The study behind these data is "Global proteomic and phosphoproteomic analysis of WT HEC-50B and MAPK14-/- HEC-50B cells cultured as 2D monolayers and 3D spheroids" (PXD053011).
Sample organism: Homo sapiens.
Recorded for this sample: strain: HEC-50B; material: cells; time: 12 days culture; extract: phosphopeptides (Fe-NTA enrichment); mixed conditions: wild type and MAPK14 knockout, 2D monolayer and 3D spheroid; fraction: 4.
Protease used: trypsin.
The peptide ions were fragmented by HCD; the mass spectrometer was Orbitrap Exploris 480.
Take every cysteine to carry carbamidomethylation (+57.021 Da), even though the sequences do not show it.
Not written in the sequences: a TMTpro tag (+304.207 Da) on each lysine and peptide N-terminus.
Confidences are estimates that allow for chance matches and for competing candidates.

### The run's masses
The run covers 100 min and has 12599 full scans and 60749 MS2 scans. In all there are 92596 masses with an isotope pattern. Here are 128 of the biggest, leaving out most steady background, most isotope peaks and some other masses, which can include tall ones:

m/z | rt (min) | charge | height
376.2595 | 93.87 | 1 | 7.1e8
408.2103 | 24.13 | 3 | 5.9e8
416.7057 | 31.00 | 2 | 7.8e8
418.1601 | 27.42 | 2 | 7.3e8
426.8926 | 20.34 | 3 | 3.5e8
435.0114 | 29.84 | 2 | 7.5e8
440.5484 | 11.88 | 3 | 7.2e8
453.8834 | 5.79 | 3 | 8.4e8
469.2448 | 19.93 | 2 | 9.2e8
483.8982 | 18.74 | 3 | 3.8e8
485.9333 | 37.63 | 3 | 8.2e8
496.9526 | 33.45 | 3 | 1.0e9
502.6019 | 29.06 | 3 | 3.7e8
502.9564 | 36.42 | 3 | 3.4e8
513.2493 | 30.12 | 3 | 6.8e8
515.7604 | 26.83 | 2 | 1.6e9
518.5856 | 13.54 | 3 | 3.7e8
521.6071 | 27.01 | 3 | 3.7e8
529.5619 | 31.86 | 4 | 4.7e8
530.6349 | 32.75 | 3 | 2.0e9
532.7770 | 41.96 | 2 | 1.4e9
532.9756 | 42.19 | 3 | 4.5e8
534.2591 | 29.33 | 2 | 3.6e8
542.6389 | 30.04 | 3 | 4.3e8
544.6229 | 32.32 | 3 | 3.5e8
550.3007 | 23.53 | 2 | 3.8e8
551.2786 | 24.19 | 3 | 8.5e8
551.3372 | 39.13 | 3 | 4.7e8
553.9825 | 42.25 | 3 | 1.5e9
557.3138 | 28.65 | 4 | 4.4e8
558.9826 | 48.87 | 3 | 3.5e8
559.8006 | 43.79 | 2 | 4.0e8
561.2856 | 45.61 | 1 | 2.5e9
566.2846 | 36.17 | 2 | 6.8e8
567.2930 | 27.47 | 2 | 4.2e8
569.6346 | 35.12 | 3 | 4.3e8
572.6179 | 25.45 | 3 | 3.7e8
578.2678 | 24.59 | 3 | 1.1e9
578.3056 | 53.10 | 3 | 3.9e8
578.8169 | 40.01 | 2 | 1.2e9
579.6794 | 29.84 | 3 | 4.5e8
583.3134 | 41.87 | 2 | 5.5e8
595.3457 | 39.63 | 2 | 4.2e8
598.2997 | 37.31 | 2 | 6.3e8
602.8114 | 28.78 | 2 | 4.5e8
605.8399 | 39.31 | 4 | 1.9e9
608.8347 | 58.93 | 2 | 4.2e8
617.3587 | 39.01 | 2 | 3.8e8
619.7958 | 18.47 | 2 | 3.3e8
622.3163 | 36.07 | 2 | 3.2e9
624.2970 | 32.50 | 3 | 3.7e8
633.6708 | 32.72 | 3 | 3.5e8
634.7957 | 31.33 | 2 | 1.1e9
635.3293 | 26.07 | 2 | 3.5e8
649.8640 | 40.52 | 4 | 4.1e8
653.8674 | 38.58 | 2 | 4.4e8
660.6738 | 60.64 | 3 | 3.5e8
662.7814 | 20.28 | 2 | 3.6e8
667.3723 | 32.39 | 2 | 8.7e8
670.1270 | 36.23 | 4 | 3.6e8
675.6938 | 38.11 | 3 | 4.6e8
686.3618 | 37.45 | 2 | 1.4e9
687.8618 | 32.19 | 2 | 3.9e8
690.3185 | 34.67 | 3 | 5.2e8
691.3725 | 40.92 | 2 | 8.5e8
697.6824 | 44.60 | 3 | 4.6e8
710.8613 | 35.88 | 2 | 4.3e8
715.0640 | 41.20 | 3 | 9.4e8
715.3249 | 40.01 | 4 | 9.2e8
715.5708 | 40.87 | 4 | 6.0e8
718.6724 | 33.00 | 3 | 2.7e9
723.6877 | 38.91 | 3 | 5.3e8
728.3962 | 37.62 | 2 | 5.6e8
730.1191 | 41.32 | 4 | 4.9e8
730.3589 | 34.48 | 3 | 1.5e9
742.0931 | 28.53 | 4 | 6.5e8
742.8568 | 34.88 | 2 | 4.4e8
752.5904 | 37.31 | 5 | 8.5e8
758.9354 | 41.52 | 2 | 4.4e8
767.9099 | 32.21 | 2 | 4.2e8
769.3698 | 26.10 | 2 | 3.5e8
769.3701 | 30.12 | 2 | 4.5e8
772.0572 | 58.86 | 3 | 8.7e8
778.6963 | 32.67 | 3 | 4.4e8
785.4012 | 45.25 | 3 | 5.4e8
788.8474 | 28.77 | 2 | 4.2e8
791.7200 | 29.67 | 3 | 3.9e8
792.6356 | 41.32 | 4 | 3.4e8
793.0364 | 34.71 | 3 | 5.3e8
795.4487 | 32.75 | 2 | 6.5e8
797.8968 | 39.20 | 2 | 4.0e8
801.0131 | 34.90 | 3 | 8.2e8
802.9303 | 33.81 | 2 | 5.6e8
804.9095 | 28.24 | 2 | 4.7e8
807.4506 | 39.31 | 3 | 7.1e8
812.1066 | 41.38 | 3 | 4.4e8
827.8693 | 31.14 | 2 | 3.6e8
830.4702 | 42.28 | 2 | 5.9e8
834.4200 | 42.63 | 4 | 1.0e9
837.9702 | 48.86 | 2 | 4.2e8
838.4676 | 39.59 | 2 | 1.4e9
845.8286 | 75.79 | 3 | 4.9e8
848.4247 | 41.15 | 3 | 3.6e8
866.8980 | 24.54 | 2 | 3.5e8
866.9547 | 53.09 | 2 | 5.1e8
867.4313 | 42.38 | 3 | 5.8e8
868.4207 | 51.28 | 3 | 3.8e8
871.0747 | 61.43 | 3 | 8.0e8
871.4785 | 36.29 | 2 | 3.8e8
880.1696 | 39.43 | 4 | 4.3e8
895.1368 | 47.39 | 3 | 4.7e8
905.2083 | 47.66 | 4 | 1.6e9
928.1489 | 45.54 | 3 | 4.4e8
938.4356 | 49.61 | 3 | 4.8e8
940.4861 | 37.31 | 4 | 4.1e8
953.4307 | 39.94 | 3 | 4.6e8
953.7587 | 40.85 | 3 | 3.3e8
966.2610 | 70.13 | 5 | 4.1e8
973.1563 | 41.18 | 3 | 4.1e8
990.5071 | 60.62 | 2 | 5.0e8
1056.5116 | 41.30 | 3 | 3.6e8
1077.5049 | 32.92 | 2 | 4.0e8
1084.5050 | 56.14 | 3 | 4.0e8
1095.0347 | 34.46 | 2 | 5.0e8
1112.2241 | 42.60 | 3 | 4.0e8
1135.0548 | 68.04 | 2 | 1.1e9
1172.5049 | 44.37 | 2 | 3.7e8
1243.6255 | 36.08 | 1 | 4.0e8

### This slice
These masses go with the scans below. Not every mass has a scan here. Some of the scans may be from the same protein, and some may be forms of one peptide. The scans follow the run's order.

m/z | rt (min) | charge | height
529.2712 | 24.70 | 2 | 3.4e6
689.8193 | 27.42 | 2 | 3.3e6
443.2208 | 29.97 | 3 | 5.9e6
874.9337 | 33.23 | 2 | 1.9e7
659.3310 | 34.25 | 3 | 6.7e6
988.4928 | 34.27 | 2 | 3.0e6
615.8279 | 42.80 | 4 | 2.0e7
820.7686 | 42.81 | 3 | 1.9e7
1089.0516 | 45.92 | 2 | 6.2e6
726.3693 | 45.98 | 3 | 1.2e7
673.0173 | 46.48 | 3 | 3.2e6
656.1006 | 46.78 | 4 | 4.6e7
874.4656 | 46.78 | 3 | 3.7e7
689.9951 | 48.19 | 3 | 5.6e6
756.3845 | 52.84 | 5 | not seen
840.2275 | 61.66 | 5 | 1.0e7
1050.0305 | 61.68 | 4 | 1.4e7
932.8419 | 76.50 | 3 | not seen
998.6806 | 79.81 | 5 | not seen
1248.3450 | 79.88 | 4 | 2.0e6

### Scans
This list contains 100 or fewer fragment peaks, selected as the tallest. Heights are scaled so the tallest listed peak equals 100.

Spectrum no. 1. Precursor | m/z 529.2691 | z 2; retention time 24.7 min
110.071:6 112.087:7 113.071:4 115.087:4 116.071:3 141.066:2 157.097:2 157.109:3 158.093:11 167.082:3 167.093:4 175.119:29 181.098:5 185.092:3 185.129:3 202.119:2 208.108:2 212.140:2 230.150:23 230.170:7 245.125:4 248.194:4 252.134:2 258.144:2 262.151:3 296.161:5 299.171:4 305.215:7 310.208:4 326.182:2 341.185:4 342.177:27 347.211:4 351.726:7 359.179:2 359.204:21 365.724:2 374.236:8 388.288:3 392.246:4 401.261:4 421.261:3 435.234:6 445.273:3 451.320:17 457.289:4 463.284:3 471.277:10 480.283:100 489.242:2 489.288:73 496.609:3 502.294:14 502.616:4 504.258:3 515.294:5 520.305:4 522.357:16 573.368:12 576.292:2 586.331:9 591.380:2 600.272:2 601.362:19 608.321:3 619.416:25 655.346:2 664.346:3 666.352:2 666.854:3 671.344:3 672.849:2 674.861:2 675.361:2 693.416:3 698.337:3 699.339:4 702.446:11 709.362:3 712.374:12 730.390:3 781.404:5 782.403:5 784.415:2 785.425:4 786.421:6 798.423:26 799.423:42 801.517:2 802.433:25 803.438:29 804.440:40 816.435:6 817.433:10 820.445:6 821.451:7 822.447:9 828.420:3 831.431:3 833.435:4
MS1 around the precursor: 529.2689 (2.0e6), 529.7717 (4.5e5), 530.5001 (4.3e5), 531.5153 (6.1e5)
Likeliest peptide: S(+79.97)AGVPSR
Confidence: 90%
From: Polypyrimidine tract-binding protein 1 (PTBP1, P26599)
Fragment matches: imm(R-NH3) at 112.09 | y1-H2O at 157.11 | y1-NH3 at 158.09 | y1 at 175.12 | y2-NH3 at 245.13 | y2 at 262.15 | whole tag at 305.22 | y3-NH3 at 342.18 | y3 at 359.20 | b2-H3PO4 at 445.27 | precursor-H3PO4^2 at 480.28 | b3-H3PO4 at 502.29 | y5 at 515.29 | y6 at 586.33 | b3 at 600.27 | b4-H3PO4 at 601.36 | a4 at 671.34 | b4 at 699.34

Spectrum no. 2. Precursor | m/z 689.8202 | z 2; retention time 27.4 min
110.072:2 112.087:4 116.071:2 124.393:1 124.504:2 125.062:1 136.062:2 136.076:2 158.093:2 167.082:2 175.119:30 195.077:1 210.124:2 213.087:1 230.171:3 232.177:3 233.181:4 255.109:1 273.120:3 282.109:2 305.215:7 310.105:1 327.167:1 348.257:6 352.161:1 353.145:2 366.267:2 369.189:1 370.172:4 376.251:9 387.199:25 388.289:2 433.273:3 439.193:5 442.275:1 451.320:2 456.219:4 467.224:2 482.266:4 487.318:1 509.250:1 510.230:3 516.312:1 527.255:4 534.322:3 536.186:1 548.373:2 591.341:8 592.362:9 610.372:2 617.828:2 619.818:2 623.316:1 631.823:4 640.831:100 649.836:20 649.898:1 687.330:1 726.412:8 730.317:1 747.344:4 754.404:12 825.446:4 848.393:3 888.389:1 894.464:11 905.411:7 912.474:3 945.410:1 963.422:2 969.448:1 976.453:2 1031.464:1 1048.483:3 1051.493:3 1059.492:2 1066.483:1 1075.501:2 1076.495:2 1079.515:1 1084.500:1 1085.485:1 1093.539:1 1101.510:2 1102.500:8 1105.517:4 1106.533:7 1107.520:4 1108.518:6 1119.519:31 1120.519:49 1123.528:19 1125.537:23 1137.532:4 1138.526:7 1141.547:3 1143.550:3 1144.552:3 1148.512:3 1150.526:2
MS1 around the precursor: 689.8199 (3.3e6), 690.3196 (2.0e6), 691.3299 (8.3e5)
Likeliest peptide: AGTGYAS(+79.97)PDR
Confidence: 99%
From: WD repeat-containing protein 62 (WDR62, O43379)
Fragment matches: imm(R-NH3) at 112.09 | imm(Y) at 136.08 | y1-NH3 at 158.09 | y1 at 175.12 | internal PD at 213.09 | y2-NH3 at 273.12 | whole tag at 305.22 | a1 at 348.26 | y3-H2O at 369.19 | y3-NH3 at 370.17 | b1 at 376.25 | y3 at 387.20 | b2 at 433.27 | y4-H3PO4 at 456.22 | b3-H2O at 516.31 | y5-H3PO4 at 527.26 | b3 at 534.32 | y4-H2O at 536.19 | b4 at 591.34 | precursor-H3PO4^2 at 640.83 | a5 at 726.41 | y7-H3PO4 at 747.34 | b5 at 754.40 | b6 at 825.45 | y8-H3PO4 at 848.39 | b7-H3PO4 at 894.46 | y9-H3PO4 at 905.41

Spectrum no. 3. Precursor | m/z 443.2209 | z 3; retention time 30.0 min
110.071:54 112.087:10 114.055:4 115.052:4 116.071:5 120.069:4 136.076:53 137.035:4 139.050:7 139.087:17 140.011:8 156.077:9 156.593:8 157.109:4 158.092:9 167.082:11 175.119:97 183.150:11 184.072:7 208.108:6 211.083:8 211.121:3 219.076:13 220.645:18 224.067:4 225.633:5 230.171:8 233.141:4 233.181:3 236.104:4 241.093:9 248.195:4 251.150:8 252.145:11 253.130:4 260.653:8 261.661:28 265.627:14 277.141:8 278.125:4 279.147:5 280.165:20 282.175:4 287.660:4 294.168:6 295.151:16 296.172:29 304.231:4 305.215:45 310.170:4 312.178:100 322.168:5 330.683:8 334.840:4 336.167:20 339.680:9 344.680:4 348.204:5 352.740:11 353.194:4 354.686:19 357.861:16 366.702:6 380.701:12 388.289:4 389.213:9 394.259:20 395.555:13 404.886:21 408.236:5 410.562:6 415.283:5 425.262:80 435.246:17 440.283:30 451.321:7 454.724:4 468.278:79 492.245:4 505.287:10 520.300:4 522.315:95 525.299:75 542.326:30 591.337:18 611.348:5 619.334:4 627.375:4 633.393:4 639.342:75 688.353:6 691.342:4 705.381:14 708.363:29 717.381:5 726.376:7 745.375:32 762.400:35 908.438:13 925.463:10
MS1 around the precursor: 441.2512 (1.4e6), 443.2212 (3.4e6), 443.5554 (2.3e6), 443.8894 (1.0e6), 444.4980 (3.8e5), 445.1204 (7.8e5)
Likeliest peptide: YGNS(+79.97)PLHR
Confidence: 99%
From: Polypyrimidine tract-binding protein 1 (PTBP1, P26599)
Fragment matches: imm(H) at 110.07 | imm(R-NH3) at 112.09 | imm(Y) at 136.08 | y2^2 at 156.59 | y1-H2O at 157.11 | y1-NH3 at 158.09 | y1 at 175.12 | internal LH at 251.15 | y4^2 at 261.66 | y2-H2O at 294.17 | y2-NH3 at 295.15 | y5-H3PO4^2 at 296.17 | whole tag at 305.22 | y2 at 312.18 | internal PLH at 348.20 | y6-H3PO4^2 at 353.19 | y3-NH3 at 408.24 | precursor-H3PO4^3 at 410.56 | y3 at 425.26 | a1 at 440.28 | b1 at 468.28 | y4-NH3 at 505.29 | y4 at 522.32 | b2 at 525.30 | y5-H3PO4 at 591.34 | a3 at 611.35 | b3 at 639.34 | y6-H3PO4 at 705.38 | b4-H3PO4 at 708.36 | y7-H3PO4 at 762.40

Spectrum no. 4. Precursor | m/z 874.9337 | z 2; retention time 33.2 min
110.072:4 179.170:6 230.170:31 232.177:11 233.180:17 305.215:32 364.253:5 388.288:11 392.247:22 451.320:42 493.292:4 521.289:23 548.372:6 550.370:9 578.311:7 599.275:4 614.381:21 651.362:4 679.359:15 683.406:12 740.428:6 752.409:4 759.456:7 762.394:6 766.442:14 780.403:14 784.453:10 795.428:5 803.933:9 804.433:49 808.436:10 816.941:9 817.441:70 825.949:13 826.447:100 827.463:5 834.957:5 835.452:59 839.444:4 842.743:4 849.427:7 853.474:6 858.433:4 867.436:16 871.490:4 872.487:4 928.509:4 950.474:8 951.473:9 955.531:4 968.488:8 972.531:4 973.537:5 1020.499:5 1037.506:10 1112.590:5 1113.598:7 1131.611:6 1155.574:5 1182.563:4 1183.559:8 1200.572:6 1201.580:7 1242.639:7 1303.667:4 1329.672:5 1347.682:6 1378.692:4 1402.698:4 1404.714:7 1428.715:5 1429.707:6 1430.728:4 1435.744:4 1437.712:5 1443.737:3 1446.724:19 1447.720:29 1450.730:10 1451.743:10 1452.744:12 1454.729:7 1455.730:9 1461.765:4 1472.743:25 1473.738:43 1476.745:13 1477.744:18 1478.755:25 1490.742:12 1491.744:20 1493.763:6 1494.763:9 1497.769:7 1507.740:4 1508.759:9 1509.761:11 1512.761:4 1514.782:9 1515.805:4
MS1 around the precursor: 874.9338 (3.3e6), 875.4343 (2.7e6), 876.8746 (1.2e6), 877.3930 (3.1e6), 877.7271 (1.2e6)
Likeliest peptide: SEGTTSTS(+79.97)YK
Confidence: 99%
From: Palmitoyltransferase ZDHHC5 (ZDHHC5, Q9C0B5)
Fragment matches: whole tag at 305.22 | a1 at 364.25 | b1 at 392.25 | y1 at 451.32 | a2 at 493.29 | b2 at 521.29 | b3 at 578.31 | y2 at 614.38 | a4 at 651.36 | b4 at 679.36 | y3-H3PO4 at 683.41 | a5 at 752.41 | b5-H2O at 762.39 | b5 at 780.40 | y4-H3PO4 at 784.45 | precursor-H3PO4^2 at 825.95 | a6 at 839.44 | b6-H2O at 849.43 | b6 at 867.44 | y5-H3PO4 at 871.49 | y5-H3PO4 M+1 at 872.49 | b7-H2O at 950.47 | b7-H2O M+1 at 951.47 | b7 at 968.49 | y6-H3PO4 at 972.53 | b8-H3PO4 at 1037.51 | b9-H3PO4 at 1200.57 | b9-H3PO4 M+1 at 1201.58

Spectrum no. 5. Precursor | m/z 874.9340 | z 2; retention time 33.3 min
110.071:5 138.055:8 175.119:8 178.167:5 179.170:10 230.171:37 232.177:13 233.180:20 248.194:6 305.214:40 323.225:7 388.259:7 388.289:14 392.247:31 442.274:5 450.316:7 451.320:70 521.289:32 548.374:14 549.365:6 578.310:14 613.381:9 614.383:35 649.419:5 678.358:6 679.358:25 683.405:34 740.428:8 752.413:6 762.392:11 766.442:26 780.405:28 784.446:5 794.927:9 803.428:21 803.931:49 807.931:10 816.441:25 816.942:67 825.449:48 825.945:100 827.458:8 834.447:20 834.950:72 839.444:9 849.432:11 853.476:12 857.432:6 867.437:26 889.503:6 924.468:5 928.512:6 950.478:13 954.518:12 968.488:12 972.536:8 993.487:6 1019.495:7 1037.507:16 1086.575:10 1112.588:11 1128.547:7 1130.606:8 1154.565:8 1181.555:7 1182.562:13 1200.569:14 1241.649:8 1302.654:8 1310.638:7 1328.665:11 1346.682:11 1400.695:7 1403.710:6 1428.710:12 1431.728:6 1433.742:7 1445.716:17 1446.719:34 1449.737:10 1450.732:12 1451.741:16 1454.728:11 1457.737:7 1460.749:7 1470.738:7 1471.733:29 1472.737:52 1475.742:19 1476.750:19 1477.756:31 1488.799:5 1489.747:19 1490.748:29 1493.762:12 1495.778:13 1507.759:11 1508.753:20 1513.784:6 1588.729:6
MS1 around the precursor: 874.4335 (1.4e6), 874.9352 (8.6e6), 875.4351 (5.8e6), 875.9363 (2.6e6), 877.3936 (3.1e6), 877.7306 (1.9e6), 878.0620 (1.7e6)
The same precursor as scan 4 and at about the same time. Recurring here: that scan's b2, b3, b4, b5, b6, b7, y1 and y2.
Likeliest peptide: SEGTTSTS(+79.97)YK
Confidence: 98%
From: Palmitoyltransferase ZDHHC5 (ZDHHC5, Q9C0B5)
Fragment matches: whole tag at 305.21 | b1 at 392.25 | y1 at 451.32 | b2 at 521.29 | b3 at 578.31 | y2 at 614.38 | b4 at 679.36 | y3-H3PO4 at 683.41 | a5 at 752.41 | b5-H2O at 762.39 | b5 at 780.41 | y4-H3PO4 at 784.45 | precursor-H3PO4^2 at 825.95 | a6 at 839.44 | b6-H2O at 849.43 | b6 at 867.44 | b7-H2O at 950.48 | b7 at 968.49 | y6-H3PO4 at 972.54 | b8-H3PO4 at 1037.51 | y8-H3PO4 at 1130.61 | b9-H3PO4 at 1200.57

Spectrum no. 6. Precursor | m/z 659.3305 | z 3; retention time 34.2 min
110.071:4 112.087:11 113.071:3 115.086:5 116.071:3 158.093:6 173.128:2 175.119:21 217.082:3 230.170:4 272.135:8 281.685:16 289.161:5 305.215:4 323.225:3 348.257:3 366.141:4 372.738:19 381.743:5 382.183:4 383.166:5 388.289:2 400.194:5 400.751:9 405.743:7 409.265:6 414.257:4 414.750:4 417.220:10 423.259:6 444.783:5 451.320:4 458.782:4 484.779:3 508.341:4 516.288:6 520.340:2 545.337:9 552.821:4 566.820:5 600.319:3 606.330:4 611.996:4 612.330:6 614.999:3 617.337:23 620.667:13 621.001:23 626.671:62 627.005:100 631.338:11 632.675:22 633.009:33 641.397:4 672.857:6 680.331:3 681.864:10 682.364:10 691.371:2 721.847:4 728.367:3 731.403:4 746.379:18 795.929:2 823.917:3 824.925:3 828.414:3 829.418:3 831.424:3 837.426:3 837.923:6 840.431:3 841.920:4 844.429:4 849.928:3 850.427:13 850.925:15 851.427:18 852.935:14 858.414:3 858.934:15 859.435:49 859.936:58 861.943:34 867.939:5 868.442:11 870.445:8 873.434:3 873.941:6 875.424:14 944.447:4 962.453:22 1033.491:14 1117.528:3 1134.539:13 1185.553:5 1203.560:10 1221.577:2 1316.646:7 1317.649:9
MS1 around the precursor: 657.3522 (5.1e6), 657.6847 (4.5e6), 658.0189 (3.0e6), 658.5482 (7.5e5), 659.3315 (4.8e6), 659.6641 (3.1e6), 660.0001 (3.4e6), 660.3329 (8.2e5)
Likeliest peptide: TRLS(+79.97)TASEETVQNR
Confidence: 95%
From: WD repeat-containing protein 62 (WDR62, O43379)
Fragment matches: imm(R-NH3) at 112.09 | y1-NH3 at 158.09 | y1 at 175.12 | y2-NH3 at 272.14 | b2^2 at 281.69 | y2 at 289.16 | whole tag at 305.22 | b4-H3PO4^2 at 372.74 | y3-NH3 at 400.19 | y3 at 417.22 | b5-H3PO4^2 at 423.26 | b6-H3PO4^2 at 458.78 | y4 at 516.29 | b2-NH3 at 545.34 | b8-H3PO4^2 at 566.82 | y5 at 617.34 | precursor-H3PO4^3 at 626.67 | precursor-H3PO4^3 M+1 at 627.01 | b9-H3PO4^2 at 631.34 | b9^2 at 680.33 | b10-H3PO4^2 at 681.86 | b10-H3PO4^2 M+1 at 682.36 | b10-H2O^2 at 721.85 | y6-H2O at 728.37 | b11-H3PO4^2 at 731.40 | y6 at 746.38 | y7 at 875.42 | y8-H2O at 944.45 | y8 at 962.45 | y9 at 1033.49 | y10 at 1134.54 | y11-H3PO4 at 1203.56 | y12-H3PO4 at 1316.65 | y12-H3PO4 M+1 at 1317.65

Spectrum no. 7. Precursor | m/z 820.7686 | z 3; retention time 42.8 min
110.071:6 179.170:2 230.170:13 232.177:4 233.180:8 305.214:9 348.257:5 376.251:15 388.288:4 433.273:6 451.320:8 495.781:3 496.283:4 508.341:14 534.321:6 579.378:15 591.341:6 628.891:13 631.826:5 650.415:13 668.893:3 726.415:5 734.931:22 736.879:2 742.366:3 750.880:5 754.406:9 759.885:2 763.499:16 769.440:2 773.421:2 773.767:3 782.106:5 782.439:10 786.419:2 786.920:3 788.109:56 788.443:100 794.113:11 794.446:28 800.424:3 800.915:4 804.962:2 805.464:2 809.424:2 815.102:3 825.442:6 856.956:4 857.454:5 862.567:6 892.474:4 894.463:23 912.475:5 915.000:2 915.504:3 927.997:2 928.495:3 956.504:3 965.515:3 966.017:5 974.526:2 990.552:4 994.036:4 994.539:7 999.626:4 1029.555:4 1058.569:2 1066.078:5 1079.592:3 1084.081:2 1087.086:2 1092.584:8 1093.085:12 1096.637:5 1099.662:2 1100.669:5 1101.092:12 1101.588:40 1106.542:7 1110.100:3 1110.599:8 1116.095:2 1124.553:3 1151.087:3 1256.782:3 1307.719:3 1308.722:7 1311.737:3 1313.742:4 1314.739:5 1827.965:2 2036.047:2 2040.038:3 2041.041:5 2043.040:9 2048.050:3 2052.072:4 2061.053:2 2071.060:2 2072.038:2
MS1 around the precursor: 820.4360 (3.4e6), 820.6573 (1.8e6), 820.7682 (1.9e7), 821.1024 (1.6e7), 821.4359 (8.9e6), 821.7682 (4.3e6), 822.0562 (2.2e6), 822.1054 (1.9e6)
Against scan 2, the neutral mass is about 1081.66 Da heavier. Shared peaks include scan 2's b1, b2, b3, b4, b5 and b6. Shifted by that mass: scan 2's y1 to 1256.78 (y9 here).
Likeliest peptide: AGTGYAS(+79.97)PDRTHVLAAGK
Confidence: 99%
From: WD repeat-containing protein 62 (WDR62, O43379)
Fragment matches: imm(H) at 110.07 | whole tag at 305.21 | a1 at 348.26 | b1 at 376.25 | b2 at 433.27 | y1 at 451.32 | y2 at 508.34 | b3 at 534.32 | y3 at 579.38 | b4 at 591.34 | y9^2 at 628.89 | b10-H3PO4^2 at 631.83 | y4 at 650.42 | y11-NH3^2 at 726.42 | y11^2 at 734.93 | b12-H3PO4^2 at 750.88 | b5 at 754.41 | y5 at 763.50 | y12-H3PO4^2 at 769.44 | precursor-H3PO4^3 at 788.11 | precursor-H3PO4^3 M+1 at 788.44 | y13-H3PO4^2 at 804.96 | y13-H3PO4^2 M+1 at 805.46 | y12-H2O^2 at 809.42 | b6 at 825.44 | b14-H3PO4^2 at 856.96 | b14-H3PO4^2 M+1 at 857.45 | y6 at 862.57 | b15-H3PO4^2 at 892.47 | b7-H3PO4 at 894.46 | y15-H3PO4^2 at 915.00 | y15-H3PO4^2 M+1 at 915.50 | b16-H3PO4^2 at 928.00 | b16-H3PO4^2 M+1 at 928.50 | b17-H3PO4^2 at 956.50 | y17-H3PO4^2 at 994.04 | y17-H3PO4^2 M+1 at 994.54 | y7 at 999.63 | y8 at 1100.67 | b9-H3PO4 at 1106.54 | y9 at 1256.78

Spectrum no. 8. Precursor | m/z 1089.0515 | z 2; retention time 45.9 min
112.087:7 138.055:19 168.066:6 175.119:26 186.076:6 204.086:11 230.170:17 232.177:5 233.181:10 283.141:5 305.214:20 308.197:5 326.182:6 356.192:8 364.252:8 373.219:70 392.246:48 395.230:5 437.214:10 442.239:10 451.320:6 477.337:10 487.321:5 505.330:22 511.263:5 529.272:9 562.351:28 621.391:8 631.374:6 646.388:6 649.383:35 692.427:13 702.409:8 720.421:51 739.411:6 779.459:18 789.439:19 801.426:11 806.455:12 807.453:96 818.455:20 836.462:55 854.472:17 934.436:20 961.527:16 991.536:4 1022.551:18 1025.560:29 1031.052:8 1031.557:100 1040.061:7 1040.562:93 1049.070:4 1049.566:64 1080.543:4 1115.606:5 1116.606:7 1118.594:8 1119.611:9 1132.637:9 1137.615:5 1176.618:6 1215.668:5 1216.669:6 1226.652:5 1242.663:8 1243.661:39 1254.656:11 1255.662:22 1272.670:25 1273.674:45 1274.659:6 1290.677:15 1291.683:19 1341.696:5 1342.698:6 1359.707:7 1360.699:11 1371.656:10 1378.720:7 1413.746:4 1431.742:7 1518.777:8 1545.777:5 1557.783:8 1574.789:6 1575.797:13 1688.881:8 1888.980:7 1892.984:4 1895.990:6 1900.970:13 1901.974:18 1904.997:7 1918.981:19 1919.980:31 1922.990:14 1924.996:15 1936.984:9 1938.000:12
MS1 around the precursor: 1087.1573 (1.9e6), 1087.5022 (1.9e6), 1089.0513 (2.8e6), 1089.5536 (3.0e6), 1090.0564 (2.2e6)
Likeliest peptide: SLGSASPGPGQPPLSS(+79.97)PTR
Confidence: 95%
From: Palmitoyltransferase ZDHHC5 (ZDHHC5, Q9C0B5)
Fragment matches: imm(R-NH3) at 112.09 | y1 at 175.12 | internal PGQ at 283.14 | whole tag at 305.21 | internal PPL at 308.20 | y3-NH3 at 356.19 | a1 at 364.25 | y3 at 373.22 | b1 at 392.25 | internal PPLS at 395.23 | internal PGPGQ at 437.21 | y4-H3PO4 at 442.24 | a2 at 477.34 | b2-H2O at 487.32 | b2 at 505.33 | y5-H3PO4 at 529.27 | b3 at 562.35 | a4 at 621.39 | b4-H2O at 631.37 | b4 at 649.38 | a5 at 692.43 | b5-H2O at 702.41 | b5 at 720.42 | y7-H3PO4 at 739.41 | a6 at 779.46 | b6-H2O at 789.44 | b6 at 807.45 | y8-H3PO4 at 836.46 | y8 at 934.44 | b8 at 961.53 | precursor-H3PO4^2 at 1040.06 | b9-H2O at 1040.56 | precursor-NH3^2 at 1080.54 | b10 at 1115.61 | b10 M+1 at 1116.61 | y11-H3PO4 at 1118.59 | a11 at 1215.67 | a11 M+1 at 1216.67 | b11 at 1243.66 | y13-H3PO4 at 1272.67 | y14-H3PO4 at 1359.71 | y14-H3PO4 M+1 at 1360.70 | y17-H3PO4 at 1574.79 | b18-H3PO4 at 1905.00

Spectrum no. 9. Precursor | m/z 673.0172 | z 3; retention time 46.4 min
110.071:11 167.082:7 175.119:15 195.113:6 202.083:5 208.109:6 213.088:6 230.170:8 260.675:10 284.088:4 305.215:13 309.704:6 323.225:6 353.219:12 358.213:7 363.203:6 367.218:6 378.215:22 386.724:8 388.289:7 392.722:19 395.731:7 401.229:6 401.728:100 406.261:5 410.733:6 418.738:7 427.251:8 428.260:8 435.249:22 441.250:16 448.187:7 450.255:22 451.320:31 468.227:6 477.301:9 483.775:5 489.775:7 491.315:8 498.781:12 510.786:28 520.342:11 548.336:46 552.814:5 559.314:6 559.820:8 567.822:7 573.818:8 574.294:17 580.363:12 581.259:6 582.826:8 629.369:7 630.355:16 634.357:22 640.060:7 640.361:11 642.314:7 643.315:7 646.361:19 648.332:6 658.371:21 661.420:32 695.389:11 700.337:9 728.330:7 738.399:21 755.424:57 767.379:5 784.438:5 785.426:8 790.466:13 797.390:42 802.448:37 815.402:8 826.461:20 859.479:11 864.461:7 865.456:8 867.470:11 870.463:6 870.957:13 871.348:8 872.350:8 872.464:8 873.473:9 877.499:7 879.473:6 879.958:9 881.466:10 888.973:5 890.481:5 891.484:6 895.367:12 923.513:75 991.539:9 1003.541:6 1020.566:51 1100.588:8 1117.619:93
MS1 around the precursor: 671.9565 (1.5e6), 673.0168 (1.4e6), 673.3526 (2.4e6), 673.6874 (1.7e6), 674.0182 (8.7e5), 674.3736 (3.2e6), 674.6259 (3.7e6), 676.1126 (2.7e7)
Likeliest peptide: RGQSS(+79.97)PPPAPPICLR
Confidence: 80%
Alternative assignments: RGQS(+79.97)SPPPAPPICLR (prob. 15%)
Positional isomers that this scan does not fully resolve.
From: WD repeat-containing protein 62 (WDR62, O43379)
Fragment matches (top candidate): y1 at 175.12 | internal PP at 195.11 | whole tag at 305.22 | b4-H2O^2 at 358.21 | internal PPPA at 363.20 | b4^2 at 367.22 | y6^2 at 378.22 | b5-H3PO4^2 at 401.73 | b6-H3PO4^2 at 450.26 | internal PPIC at 468.23 | b7-H3PO4^2 at 498.78 | y9^2 at 510.79 | y10^2 at 559.31 | y10^2 M+1 at 559.82 | b9-H3PO4^2 at 582.83 | b3-NH3 at 629.37 | precursor-H3PO4^3 at 640.36 | y5 at 658.37 | y6-NH3 at 738.40 | y6 at 755.42 | b5-H3PO4 at 802.45 | y7 at 826.46 | y8 at 923.51 | y9-NH3 at 1003.54 | y9 at 1020.57 | y10-NH3 at 1100.59 | y10 at 1117.62

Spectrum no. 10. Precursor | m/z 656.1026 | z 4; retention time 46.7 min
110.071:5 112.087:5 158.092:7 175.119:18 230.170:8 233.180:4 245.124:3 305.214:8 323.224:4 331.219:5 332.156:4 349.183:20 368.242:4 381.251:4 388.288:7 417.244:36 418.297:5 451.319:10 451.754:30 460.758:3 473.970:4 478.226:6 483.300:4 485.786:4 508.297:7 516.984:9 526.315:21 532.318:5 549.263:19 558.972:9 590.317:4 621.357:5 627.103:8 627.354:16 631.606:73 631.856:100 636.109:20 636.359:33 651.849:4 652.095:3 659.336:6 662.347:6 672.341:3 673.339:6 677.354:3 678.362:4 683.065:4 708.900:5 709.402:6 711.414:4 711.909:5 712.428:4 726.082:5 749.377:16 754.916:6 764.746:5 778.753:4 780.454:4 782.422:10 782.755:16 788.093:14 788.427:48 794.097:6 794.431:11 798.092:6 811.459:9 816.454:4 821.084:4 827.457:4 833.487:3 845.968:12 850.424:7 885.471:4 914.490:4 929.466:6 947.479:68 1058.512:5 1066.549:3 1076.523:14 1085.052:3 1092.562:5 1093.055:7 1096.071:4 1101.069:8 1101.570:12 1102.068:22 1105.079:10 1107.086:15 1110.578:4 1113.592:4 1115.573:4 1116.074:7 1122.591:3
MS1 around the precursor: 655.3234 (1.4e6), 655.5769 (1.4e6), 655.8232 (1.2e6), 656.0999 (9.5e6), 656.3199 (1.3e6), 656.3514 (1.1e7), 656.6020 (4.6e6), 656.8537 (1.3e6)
Likeliest peptide: LSRGDS(+79.97)LKEPTSIAESSR
Confidence: 99%
From: Palmitoyltransferase ZDHHC5 (ZDHHC5, Q9C0B5)
Fragment matches: imm(R-NH3) at 112.09 | y1-NH3 at 158.09 | y1 at 175.12 | y2-NH3 at 245.12 | whole tag at 305.21 | b3^2 at 331.22 | y3-NH3 at 332.16 | y3 at 349.18 | b5^2 at 417.24 | b1 at 418.30 | b6-H3PO4^2 at 451.75 | y4 at 478.23 | b7-H3PO4^2 at 508.30 | y5 at 549.26 | b9^3 at 558.97 | precursor-H3PO4^4 at 631.61 | precursor-H3PO4^4 M+1 at 631.86 | precursor-NH3^4 at 651.85 | precursor-NH3^4 M+1 at 652.10 | y6 at 662.35 | y7 at 749.38 | y11^2 at 754.92 | y12^2 at 811.46 | b5-NH3 at 816.45 | b5 at 833.49 | y13-H3PO4^2 at 845.97 | y8 at 850.42 | y9-H2O at 929.47 | y9 at 947.48 | y10-H2O at 1058.51 | y10 at 1076.52

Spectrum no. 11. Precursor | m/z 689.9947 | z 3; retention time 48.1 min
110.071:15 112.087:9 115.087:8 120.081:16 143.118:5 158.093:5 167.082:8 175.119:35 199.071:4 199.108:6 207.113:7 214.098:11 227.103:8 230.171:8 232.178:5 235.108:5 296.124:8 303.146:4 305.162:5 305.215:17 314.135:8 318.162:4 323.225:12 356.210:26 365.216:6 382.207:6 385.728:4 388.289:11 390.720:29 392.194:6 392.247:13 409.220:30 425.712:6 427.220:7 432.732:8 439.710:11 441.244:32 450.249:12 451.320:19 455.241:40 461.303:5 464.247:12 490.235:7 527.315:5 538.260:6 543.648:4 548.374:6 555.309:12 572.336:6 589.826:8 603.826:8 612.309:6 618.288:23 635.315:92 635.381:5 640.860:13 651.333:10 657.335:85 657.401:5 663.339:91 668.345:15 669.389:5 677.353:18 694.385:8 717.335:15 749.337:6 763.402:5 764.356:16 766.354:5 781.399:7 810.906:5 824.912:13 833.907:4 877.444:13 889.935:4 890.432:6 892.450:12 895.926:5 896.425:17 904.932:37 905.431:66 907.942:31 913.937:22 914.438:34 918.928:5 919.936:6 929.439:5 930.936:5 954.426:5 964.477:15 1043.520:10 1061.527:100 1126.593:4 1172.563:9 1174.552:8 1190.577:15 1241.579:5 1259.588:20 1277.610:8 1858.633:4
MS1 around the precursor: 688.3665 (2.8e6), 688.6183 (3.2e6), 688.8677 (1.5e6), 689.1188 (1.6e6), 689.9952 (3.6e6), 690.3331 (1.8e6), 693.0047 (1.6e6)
Likeliest peptide: SYRS(+79.97)EPSLEPESFR
Confidence: 99%
From: Palmitoyltransferase ZDHHC5 (ZDHHC5, Q9C0B5)
Fragment matches: imm(R-NH3) at 112.09 | imm(F) at 120.08 | y1-NH3 at 158.09 | y1 at 175.12 | internal EP-CO at 199.11 | internal SF-CO at 207.11 | internal EP at 227.10 | internal SF at 235.11 | internal EPS-H2O at 296.12 | y2-NH3 at 305.16 | whole tag at 305.22 | internal EPS at 314.14 | y5^2 at 318.16 | b3^2 at 356.21 | b4-H3PO4^2 at 390.72 | y3-NH3 at 392.19 | b1 at 392.25 | y3 at 409.22 | internal EPSL at 427.22 | b4^2 at 439.71 | b5-H3PO4^2 at 455.24 | a2 at 527.32 | y4 at 538.26 | b2 at 555.31 | b8-H3PO4^2 at 603.83 | y5-NH3 at 618.29 | y5 at 635.32 | precursor-H3PO4^3 at 657.34 | b9-H3PO4^2 at 668.35 | b3-NH3 at 694.39 | b9^2 at 717.34 | y6 at 764.36 | b11-H3PO4^2 at 781.40 | b12-H3PO4^2 at 824.91 | y7 at 877.44 | y8 at 964.48 | y9-H2O at 1043.52 | y9 at 1061.53 | y10-H2O at 1172.56 | y10 at 1190.58 | y11-H3PO4 at 1259.59

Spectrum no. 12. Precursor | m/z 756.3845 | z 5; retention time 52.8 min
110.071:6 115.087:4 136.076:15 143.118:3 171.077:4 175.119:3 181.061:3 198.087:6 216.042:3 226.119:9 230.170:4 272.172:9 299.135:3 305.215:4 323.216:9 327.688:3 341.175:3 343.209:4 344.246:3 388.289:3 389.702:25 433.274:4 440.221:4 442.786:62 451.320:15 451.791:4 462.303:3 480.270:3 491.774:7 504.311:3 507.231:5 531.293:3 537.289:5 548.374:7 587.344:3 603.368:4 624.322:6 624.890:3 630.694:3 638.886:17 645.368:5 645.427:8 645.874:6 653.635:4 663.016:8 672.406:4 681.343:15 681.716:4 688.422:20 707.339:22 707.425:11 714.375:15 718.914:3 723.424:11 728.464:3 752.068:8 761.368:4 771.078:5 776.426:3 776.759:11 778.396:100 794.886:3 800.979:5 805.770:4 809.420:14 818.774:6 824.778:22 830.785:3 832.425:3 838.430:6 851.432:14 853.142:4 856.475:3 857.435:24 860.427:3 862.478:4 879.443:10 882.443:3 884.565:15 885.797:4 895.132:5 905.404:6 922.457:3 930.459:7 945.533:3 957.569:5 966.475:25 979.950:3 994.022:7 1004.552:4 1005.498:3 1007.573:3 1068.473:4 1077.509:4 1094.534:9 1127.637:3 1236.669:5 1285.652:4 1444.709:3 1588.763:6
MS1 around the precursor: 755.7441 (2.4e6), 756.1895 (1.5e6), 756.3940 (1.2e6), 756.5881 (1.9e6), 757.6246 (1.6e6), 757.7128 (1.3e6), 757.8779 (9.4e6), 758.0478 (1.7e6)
Likeliest peptide: LLRQS(+79.97)PPLPGREEEPGLGDSGIQSTPGSGHAPR via the M+1 peak
Confidence: 98%
From: Palmitoyltransferase ZDHHC5 (ZDHHC5, Q9C0B5)
Fragment matches: imm(H) at 110.07 | y1 at 175.12 | y2 at 272.17 | internal PGSG at 299.14 | whole tag at 305.22 | y7^2 at 341.18 | y3 at 343.21 | b3^2 at 344.25 | y8^2 at 389.70 | y9^2 at 440.22 | b5-H3PO4^2 at 442.79 | y4 at 480.27 | b5^2 at 491.77 | internal PGSGHA at 507.23 | b6-H2O^2 at 531.29 | y5 at 537.29 | y6 at 624.32 | b8^2 at 645.37 | b8^2 M+1 at 645.87 | b14^3 at 663.02 | y7 at 681.34 | b16^3 at 714.38 | b17^3 at 752.07 | y8-NH3 at 761.37 | b18^3 at 771.08 | y8 at 778.40 | b19^3 at 809.42 | b20^3 at 838.43 | b21^3 at 857.44 | y9 at 879.44 | b5-H3PO4 at 884.57 | b22^3 at 895.13 | y10 at 966.48 | b14^2 at 994.02 | y11-NH3 at 1077.51 | y11 at 1094.53 | b21-H3PO4^2 at 1236.67 | b21^2 at 1285.65

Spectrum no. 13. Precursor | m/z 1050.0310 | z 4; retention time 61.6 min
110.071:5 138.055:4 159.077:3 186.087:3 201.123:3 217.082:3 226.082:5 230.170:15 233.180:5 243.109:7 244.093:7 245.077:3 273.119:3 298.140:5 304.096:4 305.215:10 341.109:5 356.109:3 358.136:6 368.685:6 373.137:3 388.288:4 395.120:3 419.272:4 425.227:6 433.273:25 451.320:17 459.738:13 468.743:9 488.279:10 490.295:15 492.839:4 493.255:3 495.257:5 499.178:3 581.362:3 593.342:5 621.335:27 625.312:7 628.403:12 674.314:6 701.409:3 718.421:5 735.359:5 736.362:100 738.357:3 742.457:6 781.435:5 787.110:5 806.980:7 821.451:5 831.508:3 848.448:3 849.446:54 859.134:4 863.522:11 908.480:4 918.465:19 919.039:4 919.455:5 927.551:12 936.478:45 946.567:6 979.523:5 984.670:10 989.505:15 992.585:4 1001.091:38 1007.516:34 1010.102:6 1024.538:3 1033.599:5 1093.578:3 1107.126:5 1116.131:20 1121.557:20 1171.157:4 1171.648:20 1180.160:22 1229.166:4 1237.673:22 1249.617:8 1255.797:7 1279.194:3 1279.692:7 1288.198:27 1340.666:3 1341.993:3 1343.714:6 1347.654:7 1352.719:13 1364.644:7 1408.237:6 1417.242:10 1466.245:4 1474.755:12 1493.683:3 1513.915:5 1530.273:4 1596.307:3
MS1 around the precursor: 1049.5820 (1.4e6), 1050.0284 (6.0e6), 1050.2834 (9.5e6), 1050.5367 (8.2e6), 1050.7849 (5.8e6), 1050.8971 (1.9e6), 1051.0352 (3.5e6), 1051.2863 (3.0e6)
Likeliest peptide: QGMDLSANQDEETDQETFQLEIDRDTKK
Confidence: 99%
From: Fascin (FSCN1, Q16658)
Fragment matches: internal SA at 159.08 | internal AN at 186.09 | internal LS at 201.12 | internal TD at 217.08 | internal NQ at 243.11 | internal QD at 244.09 | internal DE at 245.08 | internal SAN at 273.12 | internal GMD at 304.10 | whole tag at 305.22 | internal NQD at 358.14 | internal QDE at 373.14 | y5^3 at 419.27 | b1 at 433.27 | y1 at 451.32 | b2 at 490.30 | y3^2 at 492.84 | a3 at 593.34 | b3 at 621.34 | y5^2 at 628.40 | y12^3 at 701.41 | b4 at 736.36 | y7^2 at 742.46 | y14^3 at 787.11 | y8^2 at 806.98 | a5 at 821.45 | b5 at 849.45 | y16^3 at 859.13 | y9^2 at 863.52 | a6 at 908.48 | b6-H2O at 918.47 | y10-NH3^2 at 919.04 | b6-NH3 at 919.46 | y10^2 at 927.55 | b6 at 936.48 | a7 at 979.52 | y3 at 984.67 | b7-H2O at 989.51 | y11^2 at 1001.09 | b7 at 1007.52 | y13-H2O^2 at 1107.13 | y13^2 at 1116.13 | b8 at 1121.56 | y14-H2O^2 at 1171.16 | y14-NH3^2 at 1171.65 | y14^2 at 1180.16 | y15-NH3^2 at 1229.17 | y15^2 at 1237.67 | b9 at 1249.62 | y5 at 1255.80 | y16-H2O^2 at 1279.19 | y16-NH3^2 at 1279.69 | y16^2 at 1288.20 | y17-H2O^2 at 1343.71 | y17^2 at 1352.72 | b10 at 1364.64 | y18-H2O^2 at 1408.24 | y18^2 at 1417.24 | y19-NH3^2 at 1466.25 | y19^2 at 1474.76 | b11 at 1493.68 | y20-NH3^2 at 1530.27

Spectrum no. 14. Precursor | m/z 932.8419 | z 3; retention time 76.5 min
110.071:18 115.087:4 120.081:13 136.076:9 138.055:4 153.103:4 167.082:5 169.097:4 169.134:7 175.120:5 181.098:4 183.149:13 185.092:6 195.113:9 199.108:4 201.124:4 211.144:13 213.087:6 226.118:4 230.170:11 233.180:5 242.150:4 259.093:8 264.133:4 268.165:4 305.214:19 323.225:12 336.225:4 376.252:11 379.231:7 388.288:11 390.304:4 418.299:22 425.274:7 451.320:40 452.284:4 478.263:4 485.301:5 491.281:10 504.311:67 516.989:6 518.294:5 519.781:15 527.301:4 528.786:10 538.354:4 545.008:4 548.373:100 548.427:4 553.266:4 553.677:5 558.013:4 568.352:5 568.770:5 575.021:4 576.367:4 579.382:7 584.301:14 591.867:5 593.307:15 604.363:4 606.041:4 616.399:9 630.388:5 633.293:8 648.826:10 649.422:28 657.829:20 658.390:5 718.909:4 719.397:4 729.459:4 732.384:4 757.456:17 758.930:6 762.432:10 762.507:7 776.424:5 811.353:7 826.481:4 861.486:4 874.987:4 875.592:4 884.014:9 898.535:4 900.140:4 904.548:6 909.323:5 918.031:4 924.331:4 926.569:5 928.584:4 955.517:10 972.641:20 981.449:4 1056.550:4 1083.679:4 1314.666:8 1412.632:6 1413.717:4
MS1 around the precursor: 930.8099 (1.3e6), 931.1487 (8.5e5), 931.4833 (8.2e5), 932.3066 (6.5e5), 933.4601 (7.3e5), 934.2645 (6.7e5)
Likeliest peptide: AQPGVS(+79.97)ETEEVALQPLLTPK via the M+1 peak
Confidence: 95%
From: Palmitoyltransferase ZDHHC5 (ZDHHC5, Q9C0B5)
Fragment matches: whole tag at 305.21 | b1 at 376.25 | internal PLLT at 425.27 | y1 at 451.32 | internal LQPL at 452.28 | b2 at 504.31 | y2 at 548.37 | a4 at 630.39 | y3 at 649.42 | b4 at 658.39 | a5 at 729.46 | b5 at 757.46 | y4 at 762.51 | b6-H3PO4 at 826.48 | y5 at 875.59 | b7-H3PO4 at 955.52 | y6 at 972.64 | y7-NH3 at 1083.68 | b10-H3PO4 at 1314.67 | b10 at 1412.63 | b11-H3PO4 at 1413.72

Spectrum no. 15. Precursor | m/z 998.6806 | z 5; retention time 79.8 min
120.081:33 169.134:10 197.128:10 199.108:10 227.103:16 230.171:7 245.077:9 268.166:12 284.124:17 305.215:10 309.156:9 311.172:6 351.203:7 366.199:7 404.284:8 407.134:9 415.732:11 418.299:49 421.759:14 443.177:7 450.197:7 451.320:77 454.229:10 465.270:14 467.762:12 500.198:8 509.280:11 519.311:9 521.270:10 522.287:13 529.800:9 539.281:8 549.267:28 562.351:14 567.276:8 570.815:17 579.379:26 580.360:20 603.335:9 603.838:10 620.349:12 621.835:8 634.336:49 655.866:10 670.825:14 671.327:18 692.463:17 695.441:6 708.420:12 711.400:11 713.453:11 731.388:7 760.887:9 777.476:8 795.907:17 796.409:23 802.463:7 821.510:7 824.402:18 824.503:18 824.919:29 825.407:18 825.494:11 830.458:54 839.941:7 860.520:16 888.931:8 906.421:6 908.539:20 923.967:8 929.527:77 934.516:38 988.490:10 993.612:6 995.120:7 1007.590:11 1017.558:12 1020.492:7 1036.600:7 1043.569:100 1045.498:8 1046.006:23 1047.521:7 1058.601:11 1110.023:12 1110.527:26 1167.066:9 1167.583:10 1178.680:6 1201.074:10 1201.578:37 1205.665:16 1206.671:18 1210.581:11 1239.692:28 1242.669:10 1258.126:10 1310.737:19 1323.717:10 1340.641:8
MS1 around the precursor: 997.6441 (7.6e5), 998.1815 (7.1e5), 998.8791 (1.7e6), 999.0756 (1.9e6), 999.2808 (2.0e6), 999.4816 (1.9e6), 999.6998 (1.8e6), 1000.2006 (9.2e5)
Likeliest peptide: FATSLPHFPGCAGPTEDELS(+79.97)LPEGPSVPSSSLPQT(+79.97)PEQEK
Confidence: 35%
Alternative assignments: FATSLPHFPGCAGPTEDELSLPEGPSVPS(+79.97)SSLPQT(+79.97)PEQEK (prob. 15%); FATSLPHFPGCAGPTEDELSLPEGPSVPSS(+79.97)SLPQT(+79.97)PEQEK (prob. 15%); FATSLPHFPGCAGPTEDELSLPEGPS(+79.97)VPSSSLPQT(+79.97)PEQEK (prob. 15%)
Positional isomers that this scan does not fully resolve.
From: WD repeat-containing protein 62 (WDR62, O43379), if the peptide is right
Fragment matches (top candidate): imm(F) at 120.08 | internal PEG at 284.12 | whole tag at 305.22 | internal PQT(+79.97) at 407.13 | internal PTED at 443.18 | y1 at 451.32 | y5^2 at 467.76 | y6-H3PO4^2 at 509.28 | b7^2 at 529.80 | y6-H2O^2 at 549.27 | y2-H2O at 562.35 | internal PEGPSV at 567.28 | y2 at 580.36 | b8^2 at 603.34 | b8^2 M+1 at 603.84 | y8-H3PO4^2 at 621.84 | y8^2 at 670.83 | y8^2 M+1 at 671.33 | y3 at 708.42 | b4 at 711.40 | b12^2 at 795.91 | b12^2 M+1 at 796.41 | y5 at 934.52 | y6-H3PO4 at 1017.56 | b17^2 at 1045.50 | b7 at 1058.60 | b18^2 at 1110.02 | b18^2 M+1 at 1110.53 | b20-H3PO4^2 at 1201.07 | b8 at 1205.67 | b8 M+1 at 1206.67 | y8-H3PO4 at 1242.67 | y8 at 1340.64

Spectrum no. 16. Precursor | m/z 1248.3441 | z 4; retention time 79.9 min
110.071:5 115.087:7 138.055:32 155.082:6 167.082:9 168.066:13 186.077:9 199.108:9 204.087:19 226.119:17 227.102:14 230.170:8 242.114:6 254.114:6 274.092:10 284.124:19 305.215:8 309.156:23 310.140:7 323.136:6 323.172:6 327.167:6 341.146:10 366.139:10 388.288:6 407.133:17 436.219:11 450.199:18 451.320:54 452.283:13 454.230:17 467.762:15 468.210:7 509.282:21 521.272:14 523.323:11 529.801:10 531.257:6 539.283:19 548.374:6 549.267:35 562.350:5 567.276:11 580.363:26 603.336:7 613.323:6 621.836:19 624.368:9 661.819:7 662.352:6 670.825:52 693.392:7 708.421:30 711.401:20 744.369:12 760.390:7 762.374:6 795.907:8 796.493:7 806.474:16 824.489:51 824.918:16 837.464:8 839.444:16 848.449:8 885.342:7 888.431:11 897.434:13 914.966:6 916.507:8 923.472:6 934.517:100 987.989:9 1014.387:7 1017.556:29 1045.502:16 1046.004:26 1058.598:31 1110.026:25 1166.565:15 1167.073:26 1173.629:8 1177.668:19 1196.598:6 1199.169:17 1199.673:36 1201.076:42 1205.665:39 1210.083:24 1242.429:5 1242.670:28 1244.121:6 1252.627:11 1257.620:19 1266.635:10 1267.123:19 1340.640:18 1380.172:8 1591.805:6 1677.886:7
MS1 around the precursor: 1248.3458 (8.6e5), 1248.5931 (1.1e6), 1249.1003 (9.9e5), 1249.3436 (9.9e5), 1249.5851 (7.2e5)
Likeliest peptide: FATSLPHFPGCAGPTEDELSLPEGPSVPS(+79.97)SSLPQT(+79.97)PEQEK via the M+1 peak
Confidence: 35%
Alternative assignments: FATSLPHFPGCAGPTEDELSLPEGPSVPSS(+79.97)SLPQT(+79.97)PEQEK via the M+1 peak (prob. 35%); FATSLPHFPGCAGPTEDELSLPEGPSVPSSS(+79.97)LPQT(+79.97)PEQEK via the M+1 peak (prob. 15%); FATSLPHFPGCAGPTEDELSLPEGPS(+79.97)VPSSSLPQT(+79.97)PEQEK via the M+1 peak (prob. 5%)
Positional isomers that this scan does not fully resolve.
From: WD repeat-containing protein 62 (WDR62, O43379)
Fragment matches (top candidate): imm(H) at 110.07 | internal PG at 155.08 | internal PT at 199.11 | internal PQ at 226.12 | internal PE at 227.10 | internal GPS at 242.11 | internal PEG at 284.12 | whole tag at 305.22 | internal AGPT at 327.17 | internal PQT(+79.97) at 407.13 | y1 at 451.32 | b1 at 452.28 | y5^2 at 467.76 | internal PEGPS at 468.21 | y6-H3PO4^2 at 509.28 | b2 at 523.32 | b7^2 at 529.80 | y6-H2O^2 at 549.27 | y2-H2O at 562.35 | internal PEGPSV at 567.28 | y2 at 580.36 | b8^2 at 603.34 | y8-H3PO4^2 at 621.84 | b3 at 624.37 | y8-H2O^2 at 661.82 | y8^2 at 670.83 | b4-H2O at 693.39 | y3 at 708.42 | b4 at 711.40 | b11^2 at 760.39 | y10-NH3^2 at 762.37 | b12^2 at 795.91 | a5 at 796.49 | b5-H2O at 806.47 | b5 at 824.49 | y4 at 837.46 | y13-H3PO4^2 at 897.43 | y5-H2O at 916.51 | b15^2 at 923.47 | y5 at 934.52 | b16^2 at 987.99 | y6-H3PO4 at 1017.56 | b17^2 at 1045.50 | b17^2 M+1 at 1046.00 | b7 at 1058.60 | b18^2 at 1110.03 | b19^2 at 1166.57 | b19^2 M+1 at 1167.07 | a8 at 1177.67 | b20-H2O^2 at 1201.08 | b8 at 1205.67 | b20^2 at 1210.08 | y8-H3PO4 at 1242.67 | b21-H2O^2 at 1257.62 | b21^2 at 1266.64 | y8 at 1340.64

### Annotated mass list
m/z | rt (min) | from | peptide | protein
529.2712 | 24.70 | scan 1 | S(+79.97)AGVPSR | PTBP1
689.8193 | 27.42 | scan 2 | AGTGYAS(+79.97)PDR | WDR62
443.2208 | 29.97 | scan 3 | YGNS(+79.97)PLHR | PTBP1
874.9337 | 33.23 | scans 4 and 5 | SEGTTSTS(+79.97)YK | ZDHHC5
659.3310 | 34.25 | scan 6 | TRLS(+79.97)TASEETVQNR | WDR62
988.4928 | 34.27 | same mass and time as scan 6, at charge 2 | TRLS(+79.97)TASEETVQNR | WDR62
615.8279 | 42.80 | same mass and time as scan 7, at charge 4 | AGTGYAS(+79.97)PDRTHVLAAGK | WDR62
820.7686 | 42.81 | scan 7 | AGTGYAS(+79.97)PDRTHVLAAGK | WDR62
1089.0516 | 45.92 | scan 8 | SLGSASPGPGQPPLSS(+79.97)PTR | ZDHHC5
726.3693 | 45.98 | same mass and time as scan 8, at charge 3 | SLGSASPGPGQPPLSS(+79.97)PTR | ZDHHC5
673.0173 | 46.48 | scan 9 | RGQSS(+79.97)PPPAPPICLR (site uncertain) | WDR62
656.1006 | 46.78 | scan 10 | LSRGDS(+79.97)LKEPTSIAESSR | ZDHHC5
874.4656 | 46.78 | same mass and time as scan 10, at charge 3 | LSRGDS(+79.97)LKEPTSIAESSR | ZDHHC5
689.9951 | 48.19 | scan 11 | SYRS(+79.97)EPSLEPESFR | ZDHHC5
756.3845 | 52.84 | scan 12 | LLRQS(+79.97)PPLPGREEEPGLGDSGIQSTPGSGHAPR via the M+1 peak | ZDHHC5
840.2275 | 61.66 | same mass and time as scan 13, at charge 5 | QGMDLSANQDEETDQETFQLEIDRDTKK | FSCN1
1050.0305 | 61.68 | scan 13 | QGMDLSANQDEETDQETFQLEIDRDTKK | FSCN1
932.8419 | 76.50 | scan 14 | AQPGVS(+79.97)ETEEVALQPLLTPK via the M+1 peak | ZDHHC5
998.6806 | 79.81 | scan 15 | FATSLPHFPGCAGPTEDELS(+79.97)LPEGPSVPSSSLPQT(+79.97)PEQEK (only a guess) | WDR62, if the peptide is right
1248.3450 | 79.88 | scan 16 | FATSLPHFPGCAGPTEDELSLPEGPSVPS(+79.97)SSLPQT(+79.97)PEQEK via the M+1 peak (site uncertain) | WDR62

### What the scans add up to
- Scans 1 and 3: 2 peptides of Polypyrimidine tract-binding protein 1 (PTBP1, P26599). These scans cover residues 53-59 and 456-463 of its 557 residues.
- Scans 2, 6, 7, 9 and 16: 5 peptides of WD repeat-containing protein 62 (WDR62, O43379). These scans cover residues 29-43, 46-59, 1019-1058 and 1138-1155 of its 1518 residues. Scan 15 may belong here too.
- Scans 4, 5, 8, 10, 11, 12 and 14: 6 peptides of Palmitoyltransferase ZDHHC5 (ZDHHC5, Q9C0B5). These scans cover residues 375-392, 395-408, 448-457, 550-582, 642-661 and 679-697 of its 715 residues.